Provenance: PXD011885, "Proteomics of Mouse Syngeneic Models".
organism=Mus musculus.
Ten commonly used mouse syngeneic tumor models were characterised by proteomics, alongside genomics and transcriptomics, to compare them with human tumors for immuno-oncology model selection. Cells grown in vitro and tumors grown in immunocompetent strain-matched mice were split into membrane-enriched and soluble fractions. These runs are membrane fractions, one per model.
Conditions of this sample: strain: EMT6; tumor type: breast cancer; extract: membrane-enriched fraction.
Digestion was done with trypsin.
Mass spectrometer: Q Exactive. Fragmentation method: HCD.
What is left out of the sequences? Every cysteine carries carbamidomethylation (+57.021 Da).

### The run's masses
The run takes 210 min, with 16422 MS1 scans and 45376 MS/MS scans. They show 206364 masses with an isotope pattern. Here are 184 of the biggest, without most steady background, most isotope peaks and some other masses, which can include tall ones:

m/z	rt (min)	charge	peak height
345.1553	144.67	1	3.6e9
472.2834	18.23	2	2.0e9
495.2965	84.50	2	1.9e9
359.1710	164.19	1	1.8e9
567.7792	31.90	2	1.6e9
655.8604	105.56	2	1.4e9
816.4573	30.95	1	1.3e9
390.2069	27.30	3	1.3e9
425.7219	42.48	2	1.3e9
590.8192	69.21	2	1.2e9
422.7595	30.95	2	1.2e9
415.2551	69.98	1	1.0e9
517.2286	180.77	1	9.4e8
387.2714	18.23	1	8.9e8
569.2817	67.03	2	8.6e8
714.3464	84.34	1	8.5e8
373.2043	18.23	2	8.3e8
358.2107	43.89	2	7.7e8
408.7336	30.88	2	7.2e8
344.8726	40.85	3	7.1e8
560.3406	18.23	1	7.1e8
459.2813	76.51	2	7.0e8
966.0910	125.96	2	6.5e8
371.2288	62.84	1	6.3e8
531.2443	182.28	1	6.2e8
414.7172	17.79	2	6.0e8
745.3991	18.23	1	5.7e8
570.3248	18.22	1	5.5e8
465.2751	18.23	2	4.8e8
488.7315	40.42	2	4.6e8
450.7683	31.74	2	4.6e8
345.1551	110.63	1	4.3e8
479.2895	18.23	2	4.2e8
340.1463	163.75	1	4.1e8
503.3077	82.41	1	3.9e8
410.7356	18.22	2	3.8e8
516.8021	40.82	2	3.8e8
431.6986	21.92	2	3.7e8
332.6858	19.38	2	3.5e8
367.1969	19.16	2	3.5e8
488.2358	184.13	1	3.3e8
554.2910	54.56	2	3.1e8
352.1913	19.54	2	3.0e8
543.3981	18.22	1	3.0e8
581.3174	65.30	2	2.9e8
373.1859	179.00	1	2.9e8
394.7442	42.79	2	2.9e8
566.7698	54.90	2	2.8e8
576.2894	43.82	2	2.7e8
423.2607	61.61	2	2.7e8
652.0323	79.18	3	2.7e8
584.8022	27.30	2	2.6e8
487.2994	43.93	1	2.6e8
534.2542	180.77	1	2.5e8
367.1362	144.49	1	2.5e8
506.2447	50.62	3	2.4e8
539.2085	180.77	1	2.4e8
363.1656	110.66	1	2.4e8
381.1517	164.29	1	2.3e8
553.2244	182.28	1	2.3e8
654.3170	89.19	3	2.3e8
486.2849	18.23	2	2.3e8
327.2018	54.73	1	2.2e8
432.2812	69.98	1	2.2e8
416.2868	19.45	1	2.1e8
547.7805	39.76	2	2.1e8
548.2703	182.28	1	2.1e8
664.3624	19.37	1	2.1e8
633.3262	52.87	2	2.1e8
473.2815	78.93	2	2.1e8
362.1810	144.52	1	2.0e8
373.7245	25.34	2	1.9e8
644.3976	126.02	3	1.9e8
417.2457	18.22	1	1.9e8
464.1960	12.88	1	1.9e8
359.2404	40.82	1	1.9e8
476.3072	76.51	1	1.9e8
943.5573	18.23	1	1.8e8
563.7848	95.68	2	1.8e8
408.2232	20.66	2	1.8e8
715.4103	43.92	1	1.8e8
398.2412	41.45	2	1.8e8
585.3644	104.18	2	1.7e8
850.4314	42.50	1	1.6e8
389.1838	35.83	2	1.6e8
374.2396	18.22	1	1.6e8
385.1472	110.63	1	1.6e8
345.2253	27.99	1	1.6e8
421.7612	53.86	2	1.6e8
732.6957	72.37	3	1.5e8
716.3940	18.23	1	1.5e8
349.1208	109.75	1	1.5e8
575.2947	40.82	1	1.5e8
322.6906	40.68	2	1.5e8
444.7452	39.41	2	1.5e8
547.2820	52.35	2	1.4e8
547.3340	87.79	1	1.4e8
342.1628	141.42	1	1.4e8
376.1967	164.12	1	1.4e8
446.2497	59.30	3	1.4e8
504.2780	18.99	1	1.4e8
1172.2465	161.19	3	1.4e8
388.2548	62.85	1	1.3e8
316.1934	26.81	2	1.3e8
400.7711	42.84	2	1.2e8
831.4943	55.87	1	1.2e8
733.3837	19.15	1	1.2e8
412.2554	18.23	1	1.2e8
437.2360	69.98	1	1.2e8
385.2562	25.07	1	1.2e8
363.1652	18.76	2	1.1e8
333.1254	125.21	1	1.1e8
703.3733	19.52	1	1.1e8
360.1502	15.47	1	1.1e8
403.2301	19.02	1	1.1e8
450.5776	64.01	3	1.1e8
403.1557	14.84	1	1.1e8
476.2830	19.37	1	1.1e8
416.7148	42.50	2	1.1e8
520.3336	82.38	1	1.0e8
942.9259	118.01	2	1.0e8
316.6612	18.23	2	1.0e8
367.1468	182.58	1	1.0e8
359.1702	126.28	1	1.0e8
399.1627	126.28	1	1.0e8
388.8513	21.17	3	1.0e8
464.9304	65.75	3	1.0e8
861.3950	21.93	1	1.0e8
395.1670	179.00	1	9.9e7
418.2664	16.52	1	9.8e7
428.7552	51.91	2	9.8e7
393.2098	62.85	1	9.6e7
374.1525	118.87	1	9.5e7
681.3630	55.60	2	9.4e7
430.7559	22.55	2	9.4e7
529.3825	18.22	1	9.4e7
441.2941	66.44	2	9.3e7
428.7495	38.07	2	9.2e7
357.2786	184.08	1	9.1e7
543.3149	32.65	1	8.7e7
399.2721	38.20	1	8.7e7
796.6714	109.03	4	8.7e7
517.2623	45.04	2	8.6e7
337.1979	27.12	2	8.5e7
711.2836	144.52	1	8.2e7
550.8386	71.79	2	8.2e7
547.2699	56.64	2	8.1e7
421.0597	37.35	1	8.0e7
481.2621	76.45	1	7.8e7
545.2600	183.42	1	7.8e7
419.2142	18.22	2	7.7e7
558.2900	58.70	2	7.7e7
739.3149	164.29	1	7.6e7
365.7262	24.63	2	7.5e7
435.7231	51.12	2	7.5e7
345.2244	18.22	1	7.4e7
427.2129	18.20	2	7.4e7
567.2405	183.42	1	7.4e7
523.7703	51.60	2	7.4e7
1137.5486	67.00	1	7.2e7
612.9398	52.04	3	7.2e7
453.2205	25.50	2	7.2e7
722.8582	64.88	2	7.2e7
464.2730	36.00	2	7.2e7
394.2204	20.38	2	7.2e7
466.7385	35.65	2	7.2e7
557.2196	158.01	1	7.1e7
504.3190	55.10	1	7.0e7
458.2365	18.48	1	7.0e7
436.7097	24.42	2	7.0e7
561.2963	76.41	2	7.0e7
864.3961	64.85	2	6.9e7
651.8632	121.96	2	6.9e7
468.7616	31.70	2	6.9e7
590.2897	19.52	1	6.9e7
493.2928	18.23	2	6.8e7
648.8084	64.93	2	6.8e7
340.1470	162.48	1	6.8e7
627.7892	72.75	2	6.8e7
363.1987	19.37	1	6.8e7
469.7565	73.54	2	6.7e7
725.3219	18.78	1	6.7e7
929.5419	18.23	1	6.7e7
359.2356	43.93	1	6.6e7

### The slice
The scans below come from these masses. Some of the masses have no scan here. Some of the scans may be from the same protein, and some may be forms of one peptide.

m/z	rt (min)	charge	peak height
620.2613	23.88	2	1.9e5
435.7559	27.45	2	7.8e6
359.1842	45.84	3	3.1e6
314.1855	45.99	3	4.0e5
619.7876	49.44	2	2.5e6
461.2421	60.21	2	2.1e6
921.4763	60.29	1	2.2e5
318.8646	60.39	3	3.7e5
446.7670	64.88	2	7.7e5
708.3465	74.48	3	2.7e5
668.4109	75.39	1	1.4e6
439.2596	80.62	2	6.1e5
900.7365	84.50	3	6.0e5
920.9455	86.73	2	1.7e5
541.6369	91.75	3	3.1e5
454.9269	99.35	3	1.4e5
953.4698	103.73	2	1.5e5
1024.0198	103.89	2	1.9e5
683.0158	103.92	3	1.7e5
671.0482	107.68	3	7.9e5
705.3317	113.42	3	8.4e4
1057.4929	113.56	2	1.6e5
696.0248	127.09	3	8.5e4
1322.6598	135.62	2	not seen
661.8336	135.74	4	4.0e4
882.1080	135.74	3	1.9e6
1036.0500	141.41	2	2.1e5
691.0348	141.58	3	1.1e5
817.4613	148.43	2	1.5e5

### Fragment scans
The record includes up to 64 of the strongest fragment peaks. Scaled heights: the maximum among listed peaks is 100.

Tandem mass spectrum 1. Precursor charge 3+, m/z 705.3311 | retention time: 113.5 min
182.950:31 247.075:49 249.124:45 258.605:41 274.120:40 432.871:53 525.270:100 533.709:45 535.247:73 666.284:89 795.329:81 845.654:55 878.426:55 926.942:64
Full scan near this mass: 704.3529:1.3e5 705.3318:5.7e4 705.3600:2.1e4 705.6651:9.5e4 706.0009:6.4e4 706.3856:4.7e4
Rank 1: LDVNTQSFVSDIEMSSGER
Conf.: toss-up
From: Telomere-associated protein RIF1 (Rif1, Q6PR54), if the peptide is right
Explained peaks:
ion	m/z
b5-H2O	525.270
y5	535.247
y6	666.284
y7	795.329

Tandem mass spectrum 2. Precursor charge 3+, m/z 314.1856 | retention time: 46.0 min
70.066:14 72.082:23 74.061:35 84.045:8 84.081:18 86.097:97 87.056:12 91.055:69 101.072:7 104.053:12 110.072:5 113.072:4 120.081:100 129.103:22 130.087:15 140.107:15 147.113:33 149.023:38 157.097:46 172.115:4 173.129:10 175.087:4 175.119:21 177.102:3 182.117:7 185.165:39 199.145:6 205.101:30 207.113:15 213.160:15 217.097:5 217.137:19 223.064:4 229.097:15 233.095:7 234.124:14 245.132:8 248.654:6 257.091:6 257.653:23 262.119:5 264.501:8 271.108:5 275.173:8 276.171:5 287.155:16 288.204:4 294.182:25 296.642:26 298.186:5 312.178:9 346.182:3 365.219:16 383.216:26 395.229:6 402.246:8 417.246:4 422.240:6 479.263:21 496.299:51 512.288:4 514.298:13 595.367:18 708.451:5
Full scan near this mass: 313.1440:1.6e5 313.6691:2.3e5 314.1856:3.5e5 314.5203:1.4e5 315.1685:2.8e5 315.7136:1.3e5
Rank 1: TMLVIAHR
Conf.: near certain
From: Antigen peptide transporter 2 (Tap2, P36371)
Explained peaks:
ion	m/z
Imm-V	72.082
a1	74.061
Imm-L/I	86.097
Imm-M	104.053
Imm-H	110.072
y1	175.119
a2	205.101
b2	233.095
y4++	248.654
y5++	298.186
y2	312.178
b3	346.182
y3	383.216
y4	496.299
y5	595.367
y6	708.451

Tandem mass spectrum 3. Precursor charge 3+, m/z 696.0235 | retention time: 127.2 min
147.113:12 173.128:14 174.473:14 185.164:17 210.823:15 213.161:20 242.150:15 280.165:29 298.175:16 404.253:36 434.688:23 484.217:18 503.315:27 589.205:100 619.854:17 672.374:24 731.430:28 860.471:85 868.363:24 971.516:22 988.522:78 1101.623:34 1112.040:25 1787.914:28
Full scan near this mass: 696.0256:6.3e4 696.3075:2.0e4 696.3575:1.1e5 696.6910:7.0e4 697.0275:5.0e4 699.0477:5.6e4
Rank 1: QCNDAPISVLQEDIVGSLK
Conf.: very likely
From: Nipped-B-like protein (Nipbl, Q6KCD5)
Explained peaks:
ion	m/z
y1	147.113
internal VL-CO	185.164
internal VL	213.161
internal LQ	242.150
internal PIS-H2O	280.165
internal PIS	298.175
y4	404.253
y5	503.315
b5	589.205
y7	731.430
y8	860.471
b8-H2O	868.363
y9-NH3	971.516
y9	988.522
y10	1101.623

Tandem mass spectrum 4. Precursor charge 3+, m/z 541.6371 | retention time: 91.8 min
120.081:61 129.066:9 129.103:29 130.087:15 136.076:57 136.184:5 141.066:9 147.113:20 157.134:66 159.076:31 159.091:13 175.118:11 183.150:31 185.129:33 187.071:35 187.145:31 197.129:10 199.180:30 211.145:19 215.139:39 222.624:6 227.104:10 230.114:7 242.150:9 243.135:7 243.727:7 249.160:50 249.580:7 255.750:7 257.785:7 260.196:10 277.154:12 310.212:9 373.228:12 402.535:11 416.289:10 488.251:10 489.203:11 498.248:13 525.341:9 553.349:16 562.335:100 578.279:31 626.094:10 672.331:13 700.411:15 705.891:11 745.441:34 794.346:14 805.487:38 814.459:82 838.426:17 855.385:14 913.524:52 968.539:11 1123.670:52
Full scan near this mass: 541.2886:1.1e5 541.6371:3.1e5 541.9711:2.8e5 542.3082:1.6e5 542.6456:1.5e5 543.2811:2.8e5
Rank 1: LAGEEPLVNFHVGLK
Conf.: near certain
From: Telomere-associated protein RIF1 (Rif1, Q6PR54)
Explained peaks:
ion	m/z
Imm-F	120.081
internal AG	129.066
y1-H2O	129.103
y1-NH3	130.087
y1	147.113
a2	157.134
internal GE-CO	159.076
internal PL-CO	183.150
b2	185.129
internal GE	187.071
internal PL	211.145
internal EP	227.104
b3	242.150
y2	260.196
internal PLV	310.212
y4	416.289
internal VNFH	498.248
y5	553.349
y10++	562.335
y6	700.411
y7	814.459
y8	913.524
y10	1123.670

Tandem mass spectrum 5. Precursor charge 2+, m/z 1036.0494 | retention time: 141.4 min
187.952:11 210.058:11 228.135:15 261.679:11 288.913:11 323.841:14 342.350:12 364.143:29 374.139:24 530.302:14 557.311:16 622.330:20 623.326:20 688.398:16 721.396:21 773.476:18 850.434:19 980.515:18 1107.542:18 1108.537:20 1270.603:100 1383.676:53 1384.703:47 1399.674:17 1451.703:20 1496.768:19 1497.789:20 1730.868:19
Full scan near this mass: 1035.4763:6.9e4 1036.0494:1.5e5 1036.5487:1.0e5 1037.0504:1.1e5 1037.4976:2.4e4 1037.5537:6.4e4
Rank 1: GGLLSFLLYQEEVGQYVR
Conf.: near certain
From: Antigen peptide transporter 2 (Tap2, P36371)
Explained peaks:
ion	m/z
b3	228.135
b6-H2O	557.311
y5	622.330
b7	688.398
y6	721.396
y7	850.434
y9	1107.542
y9 iso1	1108.537
y10	1270.603
y11	1383.676
y12	1496.768
y14	1730.868

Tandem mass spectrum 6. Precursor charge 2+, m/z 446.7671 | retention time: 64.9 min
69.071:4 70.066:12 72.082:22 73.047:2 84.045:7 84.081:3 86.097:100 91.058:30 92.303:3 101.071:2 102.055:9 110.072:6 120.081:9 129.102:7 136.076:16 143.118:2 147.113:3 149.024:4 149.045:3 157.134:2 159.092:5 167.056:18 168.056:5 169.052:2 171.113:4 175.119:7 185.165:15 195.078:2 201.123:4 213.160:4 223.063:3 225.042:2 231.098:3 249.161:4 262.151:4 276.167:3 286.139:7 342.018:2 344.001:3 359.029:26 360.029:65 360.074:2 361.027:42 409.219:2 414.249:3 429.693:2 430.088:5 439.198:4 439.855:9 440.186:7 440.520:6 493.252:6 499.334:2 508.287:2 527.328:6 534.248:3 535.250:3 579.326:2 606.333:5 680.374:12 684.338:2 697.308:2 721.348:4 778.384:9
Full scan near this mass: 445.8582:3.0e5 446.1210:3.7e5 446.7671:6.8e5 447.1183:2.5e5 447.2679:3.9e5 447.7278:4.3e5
Rank 1: LVTAVFSR
Conf.: near certain
From: Nipped-B-like protein (Nipbl, Q6KCD5)
Explained peaks:
ion	m/z
Imm-V	72.082
Imm-L/I	86.097
Imm-F	120.081
y1	175.119
a2	185.165
b2	213.160
y2	262.151
y3	409.219
y4	508.287
y5	579.326
y6	680.374

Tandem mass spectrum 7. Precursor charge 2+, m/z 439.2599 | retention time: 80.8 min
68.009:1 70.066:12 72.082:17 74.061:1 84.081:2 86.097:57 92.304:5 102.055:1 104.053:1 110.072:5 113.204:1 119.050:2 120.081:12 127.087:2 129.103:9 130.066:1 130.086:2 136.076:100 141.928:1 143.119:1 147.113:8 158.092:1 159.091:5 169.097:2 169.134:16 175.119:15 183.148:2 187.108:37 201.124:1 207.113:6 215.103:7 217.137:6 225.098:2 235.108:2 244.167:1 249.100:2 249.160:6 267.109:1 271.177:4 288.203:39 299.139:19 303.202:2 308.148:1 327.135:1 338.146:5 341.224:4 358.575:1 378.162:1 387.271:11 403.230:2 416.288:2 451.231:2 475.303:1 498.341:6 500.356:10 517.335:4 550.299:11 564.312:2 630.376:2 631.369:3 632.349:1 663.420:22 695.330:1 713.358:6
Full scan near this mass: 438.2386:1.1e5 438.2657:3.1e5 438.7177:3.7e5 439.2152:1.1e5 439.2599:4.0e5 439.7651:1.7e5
Rank 1: DVYLVIR
Conf.: near certain
From: Antigen peptide transporter 2 (Tap2, P36371) (or a close relative)
Explained peaks:
ion	m/z
Imm-V	72.082
Imm-L/I	86.097
Imm-Y	136.076
y1-NH3	158.092
y1	175.119
a2	187.108
b2	215.103
y2-NH3	271.177
y2	288.203
b3	378.162
y3	387.271
y4	500.356
y5	663.420

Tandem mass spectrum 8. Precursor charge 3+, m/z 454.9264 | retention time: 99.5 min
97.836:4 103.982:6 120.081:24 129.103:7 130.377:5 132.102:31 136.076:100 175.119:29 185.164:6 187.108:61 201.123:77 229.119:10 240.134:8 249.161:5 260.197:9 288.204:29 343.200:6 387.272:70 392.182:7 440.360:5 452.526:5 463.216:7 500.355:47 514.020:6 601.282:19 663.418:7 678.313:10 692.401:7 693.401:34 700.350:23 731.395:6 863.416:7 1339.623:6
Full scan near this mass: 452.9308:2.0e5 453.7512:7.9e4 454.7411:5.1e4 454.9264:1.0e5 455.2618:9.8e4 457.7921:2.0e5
Against scan 7, this peptide measures about 485.25 Da heavier. Shared peaks include scan 7's y1, y2, y3, y4 and y5. Moved by the same mass: that scan's b2 to 700.350 (b6 here), b3 to 863.416 (b7 here).
Rank 1: DLEKDVYLVIR
Conf.: near certain
From: Antigen peptide transporter 2 (Tap2, P36371)
Explained peaks:
ion	m/z
Imm-Y	136.076
y1	175.119
a2	201.123
b2	229.119
y2	288.204
internal KDV	343.200
y3	387.272
y4	500.355
b5	601.282
y5	663.418
b6	700.350
b7	863.416

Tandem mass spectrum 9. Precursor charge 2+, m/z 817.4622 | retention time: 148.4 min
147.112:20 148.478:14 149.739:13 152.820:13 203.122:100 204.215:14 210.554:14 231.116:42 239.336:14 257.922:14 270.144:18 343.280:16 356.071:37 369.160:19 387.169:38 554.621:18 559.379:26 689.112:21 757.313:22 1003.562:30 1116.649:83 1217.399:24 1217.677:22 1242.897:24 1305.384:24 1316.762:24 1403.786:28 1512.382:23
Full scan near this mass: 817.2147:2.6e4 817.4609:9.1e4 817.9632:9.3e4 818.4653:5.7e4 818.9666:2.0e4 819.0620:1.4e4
Rank 1: MVSSIIDSLEVILSK
Conf.: very likely
From: Telomere-associated protein RIF1 (Rif1, Q6PR54)
Explained peaks:
ion	m/z
y1	147.112
a2	203.122
b2	231.116
b4-H2O	387.169
y5	559.379
y9	1003.562
y10	1116.649
y12	1316.762
y13	1403.786

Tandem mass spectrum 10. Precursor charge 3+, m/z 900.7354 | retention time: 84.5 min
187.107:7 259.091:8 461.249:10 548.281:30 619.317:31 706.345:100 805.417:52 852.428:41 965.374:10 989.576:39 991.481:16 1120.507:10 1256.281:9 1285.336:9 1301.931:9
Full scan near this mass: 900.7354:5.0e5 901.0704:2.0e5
Rank 1: LLMEHLDPDEEEEEGEVSASTNAR
Conf.: very likely
From: Nipped-B-like protein (Nipbl, Q6KCD5)
Explained peaks:
ion	m/z
internal VS	187.107
internal EE	259.091
y4	461.249
y5	548.281
y6	619.317
y7	706.345
y8	805.417
b7	852.428
y10	991.481
y11	1120.507

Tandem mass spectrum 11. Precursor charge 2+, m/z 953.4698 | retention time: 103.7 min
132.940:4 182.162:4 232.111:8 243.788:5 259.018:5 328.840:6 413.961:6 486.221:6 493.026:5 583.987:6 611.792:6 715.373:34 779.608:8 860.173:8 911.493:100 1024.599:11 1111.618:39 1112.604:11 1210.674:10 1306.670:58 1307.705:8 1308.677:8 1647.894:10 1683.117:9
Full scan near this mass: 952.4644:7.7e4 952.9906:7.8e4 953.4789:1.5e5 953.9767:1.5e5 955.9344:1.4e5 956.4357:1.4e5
Rank 1: CVDSSFVSLPVPESNLR
Conf.: very likely
From: Telomere-associated protein RIF1 (Rif1, Q6PR54)
Explained peaks:
ion	m/z
a2	232.111
y6	715.373
y8	911.493
y9	1024.599
y10	1111.618
y11	1210.674

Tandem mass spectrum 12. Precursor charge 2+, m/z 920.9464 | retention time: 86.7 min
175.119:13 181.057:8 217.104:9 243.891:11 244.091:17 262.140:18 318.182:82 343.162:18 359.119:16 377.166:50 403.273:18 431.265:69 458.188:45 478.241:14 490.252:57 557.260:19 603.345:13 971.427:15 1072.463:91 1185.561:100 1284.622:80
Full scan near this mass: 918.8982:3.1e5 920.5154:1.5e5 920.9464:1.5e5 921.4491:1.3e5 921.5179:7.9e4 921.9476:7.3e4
Rank 1: VDQDVVITNSYETAMR
Conf.: near certain
From: Nipped-B-like protein (Nipbl, Q6KCD5)
Explained peaks:
ion	m/z
y1	175.119
internal DQ	244.091
b3	343.162
internal DQD	359.119
b4	458.188
y4	478.241
b5	557.260
y8	971.427
y9	1072.463
y10	1185.561
y11	1284.622

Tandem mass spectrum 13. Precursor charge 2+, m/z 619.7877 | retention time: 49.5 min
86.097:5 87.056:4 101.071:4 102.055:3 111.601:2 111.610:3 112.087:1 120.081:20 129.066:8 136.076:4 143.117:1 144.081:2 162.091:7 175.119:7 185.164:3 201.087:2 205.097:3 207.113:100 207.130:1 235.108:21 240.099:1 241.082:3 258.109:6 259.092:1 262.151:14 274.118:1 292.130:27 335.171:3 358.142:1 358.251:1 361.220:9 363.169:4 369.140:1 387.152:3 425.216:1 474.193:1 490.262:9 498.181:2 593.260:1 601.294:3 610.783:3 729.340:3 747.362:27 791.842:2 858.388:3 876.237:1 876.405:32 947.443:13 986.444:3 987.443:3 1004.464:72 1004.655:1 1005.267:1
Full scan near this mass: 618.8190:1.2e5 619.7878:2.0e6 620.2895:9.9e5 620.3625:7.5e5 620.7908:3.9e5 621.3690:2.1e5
Rank 1: SFGAEEQEVSR
Conf.: near certain
From: a variant or close relative of Antigen peptide transporter 2 (Tap2, P36371)
Explained peaks:
ion	m/z
Imm-Q	101.071
Imm-E	102.055
Imm-R-NH3	112.087
Imm-F	120.081
internal GA	129.066
y1	175.119
internal AE	201.087
internal FG	205.097
a2	207.113
b2	235.108
internal EQ-H2O	240.099
internal EE-H2O	241.082
internal EQ	258.109
internal EE	259.092
y2	262.151
b3-H2O	274.118
b3	292.130
a4	335.171
y3	361.220
b4	363.169
internal EEQ-H2O	369.140
internal EEQ	387.152
y4	490.262
y5-NH3	601.294
precursor-H2O++	610.783
y6	747.362
y7-H2O	858.388
y7	876.405
y8	947.443
y9-NH3	987.443
y9	1004.464

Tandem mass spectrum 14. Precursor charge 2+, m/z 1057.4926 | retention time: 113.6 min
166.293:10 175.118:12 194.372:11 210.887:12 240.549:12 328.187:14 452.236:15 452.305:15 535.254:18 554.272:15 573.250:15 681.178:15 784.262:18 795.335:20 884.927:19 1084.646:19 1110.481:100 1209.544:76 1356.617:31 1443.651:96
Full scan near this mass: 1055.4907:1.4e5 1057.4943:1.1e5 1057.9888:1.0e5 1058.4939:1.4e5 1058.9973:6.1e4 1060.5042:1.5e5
Rank 1: LDVNTQSFVSDIEMSSGER
Conf.: very likely
From: Telomere-associated protein RIF1 (Rif1, Q6PR54)
Explained peaks:
ion	m/z
y1	175.118
b3	328.187
y5	535.254
y7	795.335
y10	1110.481
y11	1209.544
y12	1356.617
y13	1443.651

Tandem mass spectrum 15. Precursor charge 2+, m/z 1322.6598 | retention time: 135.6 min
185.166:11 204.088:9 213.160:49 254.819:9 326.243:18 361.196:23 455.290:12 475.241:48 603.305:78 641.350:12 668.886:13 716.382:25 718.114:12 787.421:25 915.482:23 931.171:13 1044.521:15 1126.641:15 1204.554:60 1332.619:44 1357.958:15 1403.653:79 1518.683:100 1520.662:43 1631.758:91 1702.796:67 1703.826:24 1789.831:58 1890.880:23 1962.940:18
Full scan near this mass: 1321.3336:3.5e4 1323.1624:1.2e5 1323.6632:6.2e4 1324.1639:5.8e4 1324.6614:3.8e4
Rank 1: VLILDEATSALDAQCEQALQNWR
Conf.: near certain
From: Antigen peptide transporter 2 (Tap2, P36371)
Explained peaks:
ion	m/z
a2	185.166
b2	213.160
b3	326.243
y2	361.196
y3	475.241
y4	603.305
y5	716.382
y6	787.421
y7	915.482
y8	1044.521
b11	1126.641
y9	1204.554
y10	1332.619
y11	1403.653
y12	1518.683
y13	1631.758
y14	1702.796
y15	1789.831
y16	1890.880

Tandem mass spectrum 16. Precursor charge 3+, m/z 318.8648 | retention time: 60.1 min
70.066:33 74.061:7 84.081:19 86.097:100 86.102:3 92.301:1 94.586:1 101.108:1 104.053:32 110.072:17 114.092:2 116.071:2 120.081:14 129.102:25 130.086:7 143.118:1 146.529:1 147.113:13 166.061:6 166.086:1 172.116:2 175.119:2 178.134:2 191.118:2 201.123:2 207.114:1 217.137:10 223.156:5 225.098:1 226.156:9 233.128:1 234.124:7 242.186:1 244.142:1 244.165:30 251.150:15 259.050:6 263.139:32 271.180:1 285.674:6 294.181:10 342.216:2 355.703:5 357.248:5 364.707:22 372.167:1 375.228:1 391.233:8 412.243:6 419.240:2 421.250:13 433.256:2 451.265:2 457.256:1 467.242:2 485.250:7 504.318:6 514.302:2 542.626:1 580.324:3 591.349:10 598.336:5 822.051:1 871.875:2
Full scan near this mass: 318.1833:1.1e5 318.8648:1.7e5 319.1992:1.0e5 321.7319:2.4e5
Rank 1: LLHSFLPK
Conf.: near certain
From: Acyl-coenzyme A thioesterase 9, mitochondrial (Acot9, Q9R0X4) (or a close relative)
Explained peaks:
ion	m/z
Imm-P	70.066
y1++	74.061
Imm-K-NH3	84.081
Imm-L/I	86.097
Imm-K	101.108
Imm-H	110.072
Imm-F	120.081
y1-H2O	129.102
y1-NH3	130.086
y1	147.113
internal LH-CO	223.156
internal HS	225.098
y2-H2O	226.156
y2	244.165
internal LH	251.150
y6-H2O++	355.703
y3	357.248
y6++	364.707
internal HSF	372.167
y7-H2O++	412.243
y7++	421.250
b4-H2O	433.256
b4	451.265
internal LHSF	485.250
y4	504.318
b5-H2O	580.324
y5	591.349
b5	598.336

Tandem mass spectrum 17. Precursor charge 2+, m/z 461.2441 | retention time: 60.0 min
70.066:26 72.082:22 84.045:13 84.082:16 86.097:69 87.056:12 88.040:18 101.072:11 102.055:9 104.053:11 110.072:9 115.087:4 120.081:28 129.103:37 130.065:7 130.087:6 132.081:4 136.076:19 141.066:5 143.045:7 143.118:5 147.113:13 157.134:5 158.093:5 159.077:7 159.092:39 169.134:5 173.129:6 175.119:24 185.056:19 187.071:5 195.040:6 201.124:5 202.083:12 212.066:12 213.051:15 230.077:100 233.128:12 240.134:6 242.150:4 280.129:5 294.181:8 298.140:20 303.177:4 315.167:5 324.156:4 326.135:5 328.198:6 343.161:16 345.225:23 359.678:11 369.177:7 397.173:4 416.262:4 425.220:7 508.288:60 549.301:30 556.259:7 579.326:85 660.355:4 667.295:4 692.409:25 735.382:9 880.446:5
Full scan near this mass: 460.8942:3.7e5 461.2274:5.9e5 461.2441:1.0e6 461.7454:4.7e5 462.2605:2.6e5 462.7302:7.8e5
Rank 1: DNIAYGLR
Conf.: near certain
From: Antigen peptide transporter 2 (Tap2, P36371)
Explained peaks:
ion	m/z
Imm-L/I	86.097
Imm-N	87.056
a1	88.040
Imm-Y	136.076
y1-NH3	158.093
y1	175.119
a2	202.083
b2-H2O	212.066
b2-NH3	213.051
b2	230.077
a3	315.167
b3-NH3	326.135
y3-NH3	328.198
b3	343.161
y3	345.225
b4-NH3	397.173
y4	508.288
y5	579.326
y6	692.409

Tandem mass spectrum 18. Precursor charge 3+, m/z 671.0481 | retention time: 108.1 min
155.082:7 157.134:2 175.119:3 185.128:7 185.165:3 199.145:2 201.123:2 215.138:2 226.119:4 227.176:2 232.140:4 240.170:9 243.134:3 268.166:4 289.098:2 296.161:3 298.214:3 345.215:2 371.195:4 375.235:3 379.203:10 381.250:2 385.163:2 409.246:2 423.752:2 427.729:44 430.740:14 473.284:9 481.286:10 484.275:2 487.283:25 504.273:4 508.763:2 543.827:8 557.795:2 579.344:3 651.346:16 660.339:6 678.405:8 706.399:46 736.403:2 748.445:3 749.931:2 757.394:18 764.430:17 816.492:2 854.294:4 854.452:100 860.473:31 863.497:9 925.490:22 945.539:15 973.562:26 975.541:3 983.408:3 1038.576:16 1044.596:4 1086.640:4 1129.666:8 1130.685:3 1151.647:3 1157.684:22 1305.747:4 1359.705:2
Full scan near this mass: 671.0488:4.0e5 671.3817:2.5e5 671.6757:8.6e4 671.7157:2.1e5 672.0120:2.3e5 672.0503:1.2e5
Rank 1: RPNLPQPGILAPPWLEGR
Conf.: near certain
From: a variant or close relative of Antigen peptide transporter 2 (Tap2, P36371)
Explained peaks:
ion	m/z
internal PG	155.082
internal LA-CO	157.134
y1	175.119
internal LA	185.128
internal LE-CO	215.138
internal PQ	226.119
internal IL	227.176
y2	232.140
internal LE	243.134
internal PGI	268.166
internal ILA	298.214
y6++	379.203
internal PGIL	381.250
y7++	427.729
b8++	430.740
b4	481.286
b9++	487.283
b10++	543.827
b11++	579.344
y5	660.339
a6	678.405
b6	706.399
y6	757.394
y7	854.452
b8	860.473
y8	925.490
b9	973.562
y9	1038.576
b10	1086.640
y10	1151.647
b11	1157.684

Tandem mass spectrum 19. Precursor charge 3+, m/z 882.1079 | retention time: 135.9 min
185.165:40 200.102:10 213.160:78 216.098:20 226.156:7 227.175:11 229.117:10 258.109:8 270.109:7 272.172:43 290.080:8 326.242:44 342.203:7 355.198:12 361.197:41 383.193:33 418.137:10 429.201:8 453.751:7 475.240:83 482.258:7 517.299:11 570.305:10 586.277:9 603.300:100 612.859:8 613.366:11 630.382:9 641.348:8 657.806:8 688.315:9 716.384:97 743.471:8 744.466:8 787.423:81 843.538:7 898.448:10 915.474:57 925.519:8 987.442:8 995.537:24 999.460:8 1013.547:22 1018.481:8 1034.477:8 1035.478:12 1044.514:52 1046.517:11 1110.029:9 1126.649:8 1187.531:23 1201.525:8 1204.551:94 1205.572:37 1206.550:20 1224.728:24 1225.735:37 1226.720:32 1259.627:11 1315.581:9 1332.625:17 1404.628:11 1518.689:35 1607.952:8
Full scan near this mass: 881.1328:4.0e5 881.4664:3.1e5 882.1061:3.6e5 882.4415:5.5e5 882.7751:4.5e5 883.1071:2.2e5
Same neutral mass as scan 15, in a different charge state and at about the same time. Recurring here: scan 15's y4, y5, y6, y7, y8, y9, y10 and y12.
Rank 1: VLILDEATSALDAQCEQALQNWR
Conf.: near certain
From: Antigen peptide transporter 2 (Tap2, P36371)
Explained peaks:
ion	m/z
a2	185.165
internal AQ	200.102
b2	213.160
internal LI	227.175
internal LD	229.117
internal EQ	258.109
internal CE	290.080
b3	326.242
internal ILD	342.203
y2	361.197
internal QCE	418.137
internal LDEA	429.201
y3	475.240
y4-NH3	586.277
y4	603.300
y10-H2O++	657.806
y5	716.384
y6	787.423
y7-NH3	898.448
y7	915.474
b10-H2O	995.537
b10	1013.547
y8	1044.514
b11	1126.649
y9-NH3	1187.531
y9	1204.551
y10-NH3	1315.581
y10	1332.625
y12	1518.689

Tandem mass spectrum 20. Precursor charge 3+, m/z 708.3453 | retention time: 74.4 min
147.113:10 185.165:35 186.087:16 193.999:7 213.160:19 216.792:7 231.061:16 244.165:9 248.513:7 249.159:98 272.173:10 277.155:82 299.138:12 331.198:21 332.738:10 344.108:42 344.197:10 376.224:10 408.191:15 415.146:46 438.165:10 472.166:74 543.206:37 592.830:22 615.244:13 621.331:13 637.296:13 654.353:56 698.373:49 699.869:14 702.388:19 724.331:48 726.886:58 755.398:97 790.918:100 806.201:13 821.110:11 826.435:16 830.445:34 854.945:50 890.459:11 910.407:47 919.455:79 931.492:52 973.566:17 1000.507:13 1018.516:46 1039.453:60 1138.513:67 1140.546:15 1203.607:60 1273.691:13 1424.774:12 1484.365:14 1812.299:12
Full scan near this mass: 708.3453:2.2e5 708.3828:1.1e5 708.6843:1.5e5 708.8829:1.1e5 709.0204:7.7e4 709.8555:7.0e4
Rank 1: (+42.01)-ADDAGAAGGPGGPGGPGLGGRGGFR
Conf.: very likely
From: Small ribosomal subunit protein uS5 (Rps2, P25444)
Explained peaks:
ion	m/z
b3	344.108
b4	415.146
b5	472.166
b6	543.206
y13++	592.830
y14++	621.331
y16++	698.373
y17++	726.886
y18++	755.398
y19++	790.918
y20++	826.435
y21++	854.945
y22++	890.459

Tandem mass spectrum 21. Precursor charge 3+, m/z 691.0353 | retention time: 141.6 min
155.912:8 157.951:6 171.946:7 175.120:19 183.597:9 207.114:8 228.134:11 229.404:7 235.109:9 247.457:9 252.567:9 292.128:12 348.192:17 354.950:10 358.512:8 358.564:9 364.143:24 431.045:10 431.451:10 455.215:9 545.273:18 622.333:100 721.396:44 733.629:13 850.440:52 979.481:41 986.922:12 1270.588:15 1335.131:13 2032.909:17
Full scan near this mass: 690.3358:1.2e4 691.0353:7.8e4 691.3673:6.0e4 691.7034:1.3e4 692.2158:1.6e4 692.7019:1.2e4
The same neutral mass as scan 5, in a different charge state and at about the same time. The peaks in common include scan 5's b3, y5, y6, y7 and y10.
Rank 1: GGLLSFLLYQEEVGQYVR
Conf.: very likely
From: Antigen peptide transporter 2 (Tap2, P36371)
Explained peaks:
ion	m/z
y1	175.120
internal SF-CO	207.114
b3	228.134
internal SF	235.109
internal YQ	292.128
internal LSF	348.192
y9-H2O++	545.273
y5	622.333
y6	721.396
y7	850.440
y8	979.481
y10	1270.588

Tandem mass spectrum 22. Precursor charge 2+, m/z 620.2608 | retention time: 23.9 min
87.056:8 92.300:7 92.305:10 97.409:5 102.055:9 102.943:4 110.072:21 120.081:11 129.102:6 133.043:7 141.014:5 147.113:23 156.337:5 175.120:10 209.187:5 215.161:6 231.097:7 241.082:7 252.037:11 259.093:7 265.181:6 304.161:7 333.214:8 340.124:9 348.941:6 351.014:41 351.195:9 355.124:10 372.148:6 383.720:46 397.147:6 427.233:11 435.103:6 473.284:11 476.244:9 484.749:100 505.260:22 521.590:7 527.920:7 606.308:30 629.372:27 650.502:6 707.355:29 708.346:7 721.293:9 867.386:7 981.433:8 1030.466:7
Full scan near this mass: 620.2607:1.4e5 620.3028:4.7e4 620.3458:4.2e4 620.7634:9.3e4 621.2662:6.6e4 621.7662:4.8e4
Rank 1: EENCTTGDSVK
Conf.: near certain
From: Telomere-associated protein RIF1 (Rif1, Q6PR54)
Explained peaks:
ion	m/z
Imm-N	87.056
a1	102.055
y1-H2O	129.102
Imm-C(cam)	133.043
y1	147.113
a2	231.097
b2-H2O	241.082
b2	259.093
y3	333.214
b3-H2O	355.124
y5	505.260
y6	606.308
y7	707.355
y8	867.386
y9	981.433

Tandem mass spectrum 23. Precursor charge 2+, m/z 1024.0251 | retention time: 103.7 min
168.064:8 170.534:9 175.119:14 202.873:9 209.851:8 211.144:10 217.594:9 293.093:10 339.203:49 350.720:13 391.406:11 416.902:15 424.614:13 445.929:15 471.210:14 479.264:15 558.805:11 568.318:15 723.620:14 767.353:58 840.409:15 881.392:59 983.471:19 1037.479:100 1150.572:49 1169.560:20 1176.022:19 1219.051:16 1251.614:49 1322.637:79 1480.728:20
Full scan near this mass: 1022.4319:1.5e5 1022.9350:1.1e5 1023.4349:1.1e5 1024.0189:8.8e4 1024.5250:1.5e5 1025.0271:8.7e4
Rank 1: DIPLQSAATLGVNPCTAYR
Conf.: very likely
From: Enoyl-[acyl-carrier-protein] reductase, mitochondrial (Mecr, Q9DCS3)
Explained peaks:
ion	m/z
y1	175.119
internal IP	211.144
internal PLQ	339.203
y6	767.353
y7	881.392
y9	1037.479
y10	1150.572
y11	1251.614
y12	1322.637
y14	1480.728

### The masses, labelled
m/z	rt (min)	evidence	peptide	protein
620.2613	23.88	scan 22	EENCTTGDSVK	Rif1
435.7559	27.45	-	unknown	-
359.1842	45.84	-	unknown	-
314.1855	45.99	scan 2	TMLVIAHR	Tap2
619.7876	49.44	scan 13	SFGAEEQEVSR	a variant or close relative of Tap2
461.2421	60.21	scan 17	DNIAYGLR	Tap2
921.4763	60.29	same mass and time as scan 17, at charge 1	DNIAYGLR	Tap2
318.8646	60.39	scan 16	LLHSFLPK	Acot9 (or a close relative)
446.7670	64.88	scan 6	LVTAVFSR	Nipbl
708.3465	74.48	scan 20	(+42.01)-ADDAGAAGGPGGPGGPGLGGRGGFR	Rps2
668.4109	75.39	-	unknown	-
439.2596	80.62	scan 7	DVYLVIR	Tap2 (or a close relative)
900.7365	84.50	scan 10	LLMEHLDPDEEEEEGEVSASTNAR	Nipbl
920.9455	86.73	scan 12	VDQDVVITNSYETAMR	Nipbl
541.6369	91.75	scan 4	LAGEEPLVNFHVGLK	Rif1
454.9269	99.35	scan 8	DLEKDVYLVIR	Tap2
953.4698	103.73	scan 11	CVDSSFVSLPVPESNLR	Rif1
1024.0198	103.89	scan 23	DIPLQSAATLGVNPCTAYR	Mecr
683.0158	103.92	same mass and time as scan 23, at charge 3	DIPLQSAATLGVNPCTAYR	Mecr
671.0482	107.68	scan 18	RPNLPQPGILAPPWLEGR	a variant or close relative of Tap2
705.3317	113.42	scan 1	LDVNTQSFVSDIEMSSGER (uncertain)	Rif1, if the peptide is right
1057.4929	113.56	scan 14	LDVNTQSFVSDIEMSSGER	Rif1
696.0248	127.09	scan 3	QCNDAPISVLQEDIVGSLK	Nipbl
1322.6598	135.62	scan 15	VLILDEATSALDAQCEQALQNWR	Tap2
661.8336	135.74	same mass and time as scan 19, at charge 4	VLILDEATSALDAQCEQALQNWR	Tap2
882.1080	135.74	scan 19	VLILDEATSALDAQCEQALQNWR	Tap2
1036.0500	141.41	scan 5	GGLLSFLLYQEEVGQYVR	Tap2
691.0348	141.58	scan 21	GGLLSFLLYQEEVGQYVR	Tap2
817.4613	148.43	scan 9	MVSSIIDSLEVILSK	Rif1

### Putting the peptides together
- Scans 2, 5, 7, 8, 13, 15, 17, 18, 19 and 21: 8 peptides of Antigen peptide transporter 2 (Tap2, P36371) or of its close relatives.
- Scans 3, 6, 10 and 12: 4 peptides of Nipped-B-like protein (Nipbl, Q6KCD5). These scans cover residues 572-590, 1431-1438, 1515-1530 and 2617-2640 of its 2798 residues.
- Scans 4, 9, 11, 14 and 22: 5 peptides of Telomere-associated protein RIF1 (Rif1, Q6PR54). These scans cover residues 136-150, 1641-1657, 1761-1786 and 2011-2029 of its 2419 residues. Scan 1 may belong here too.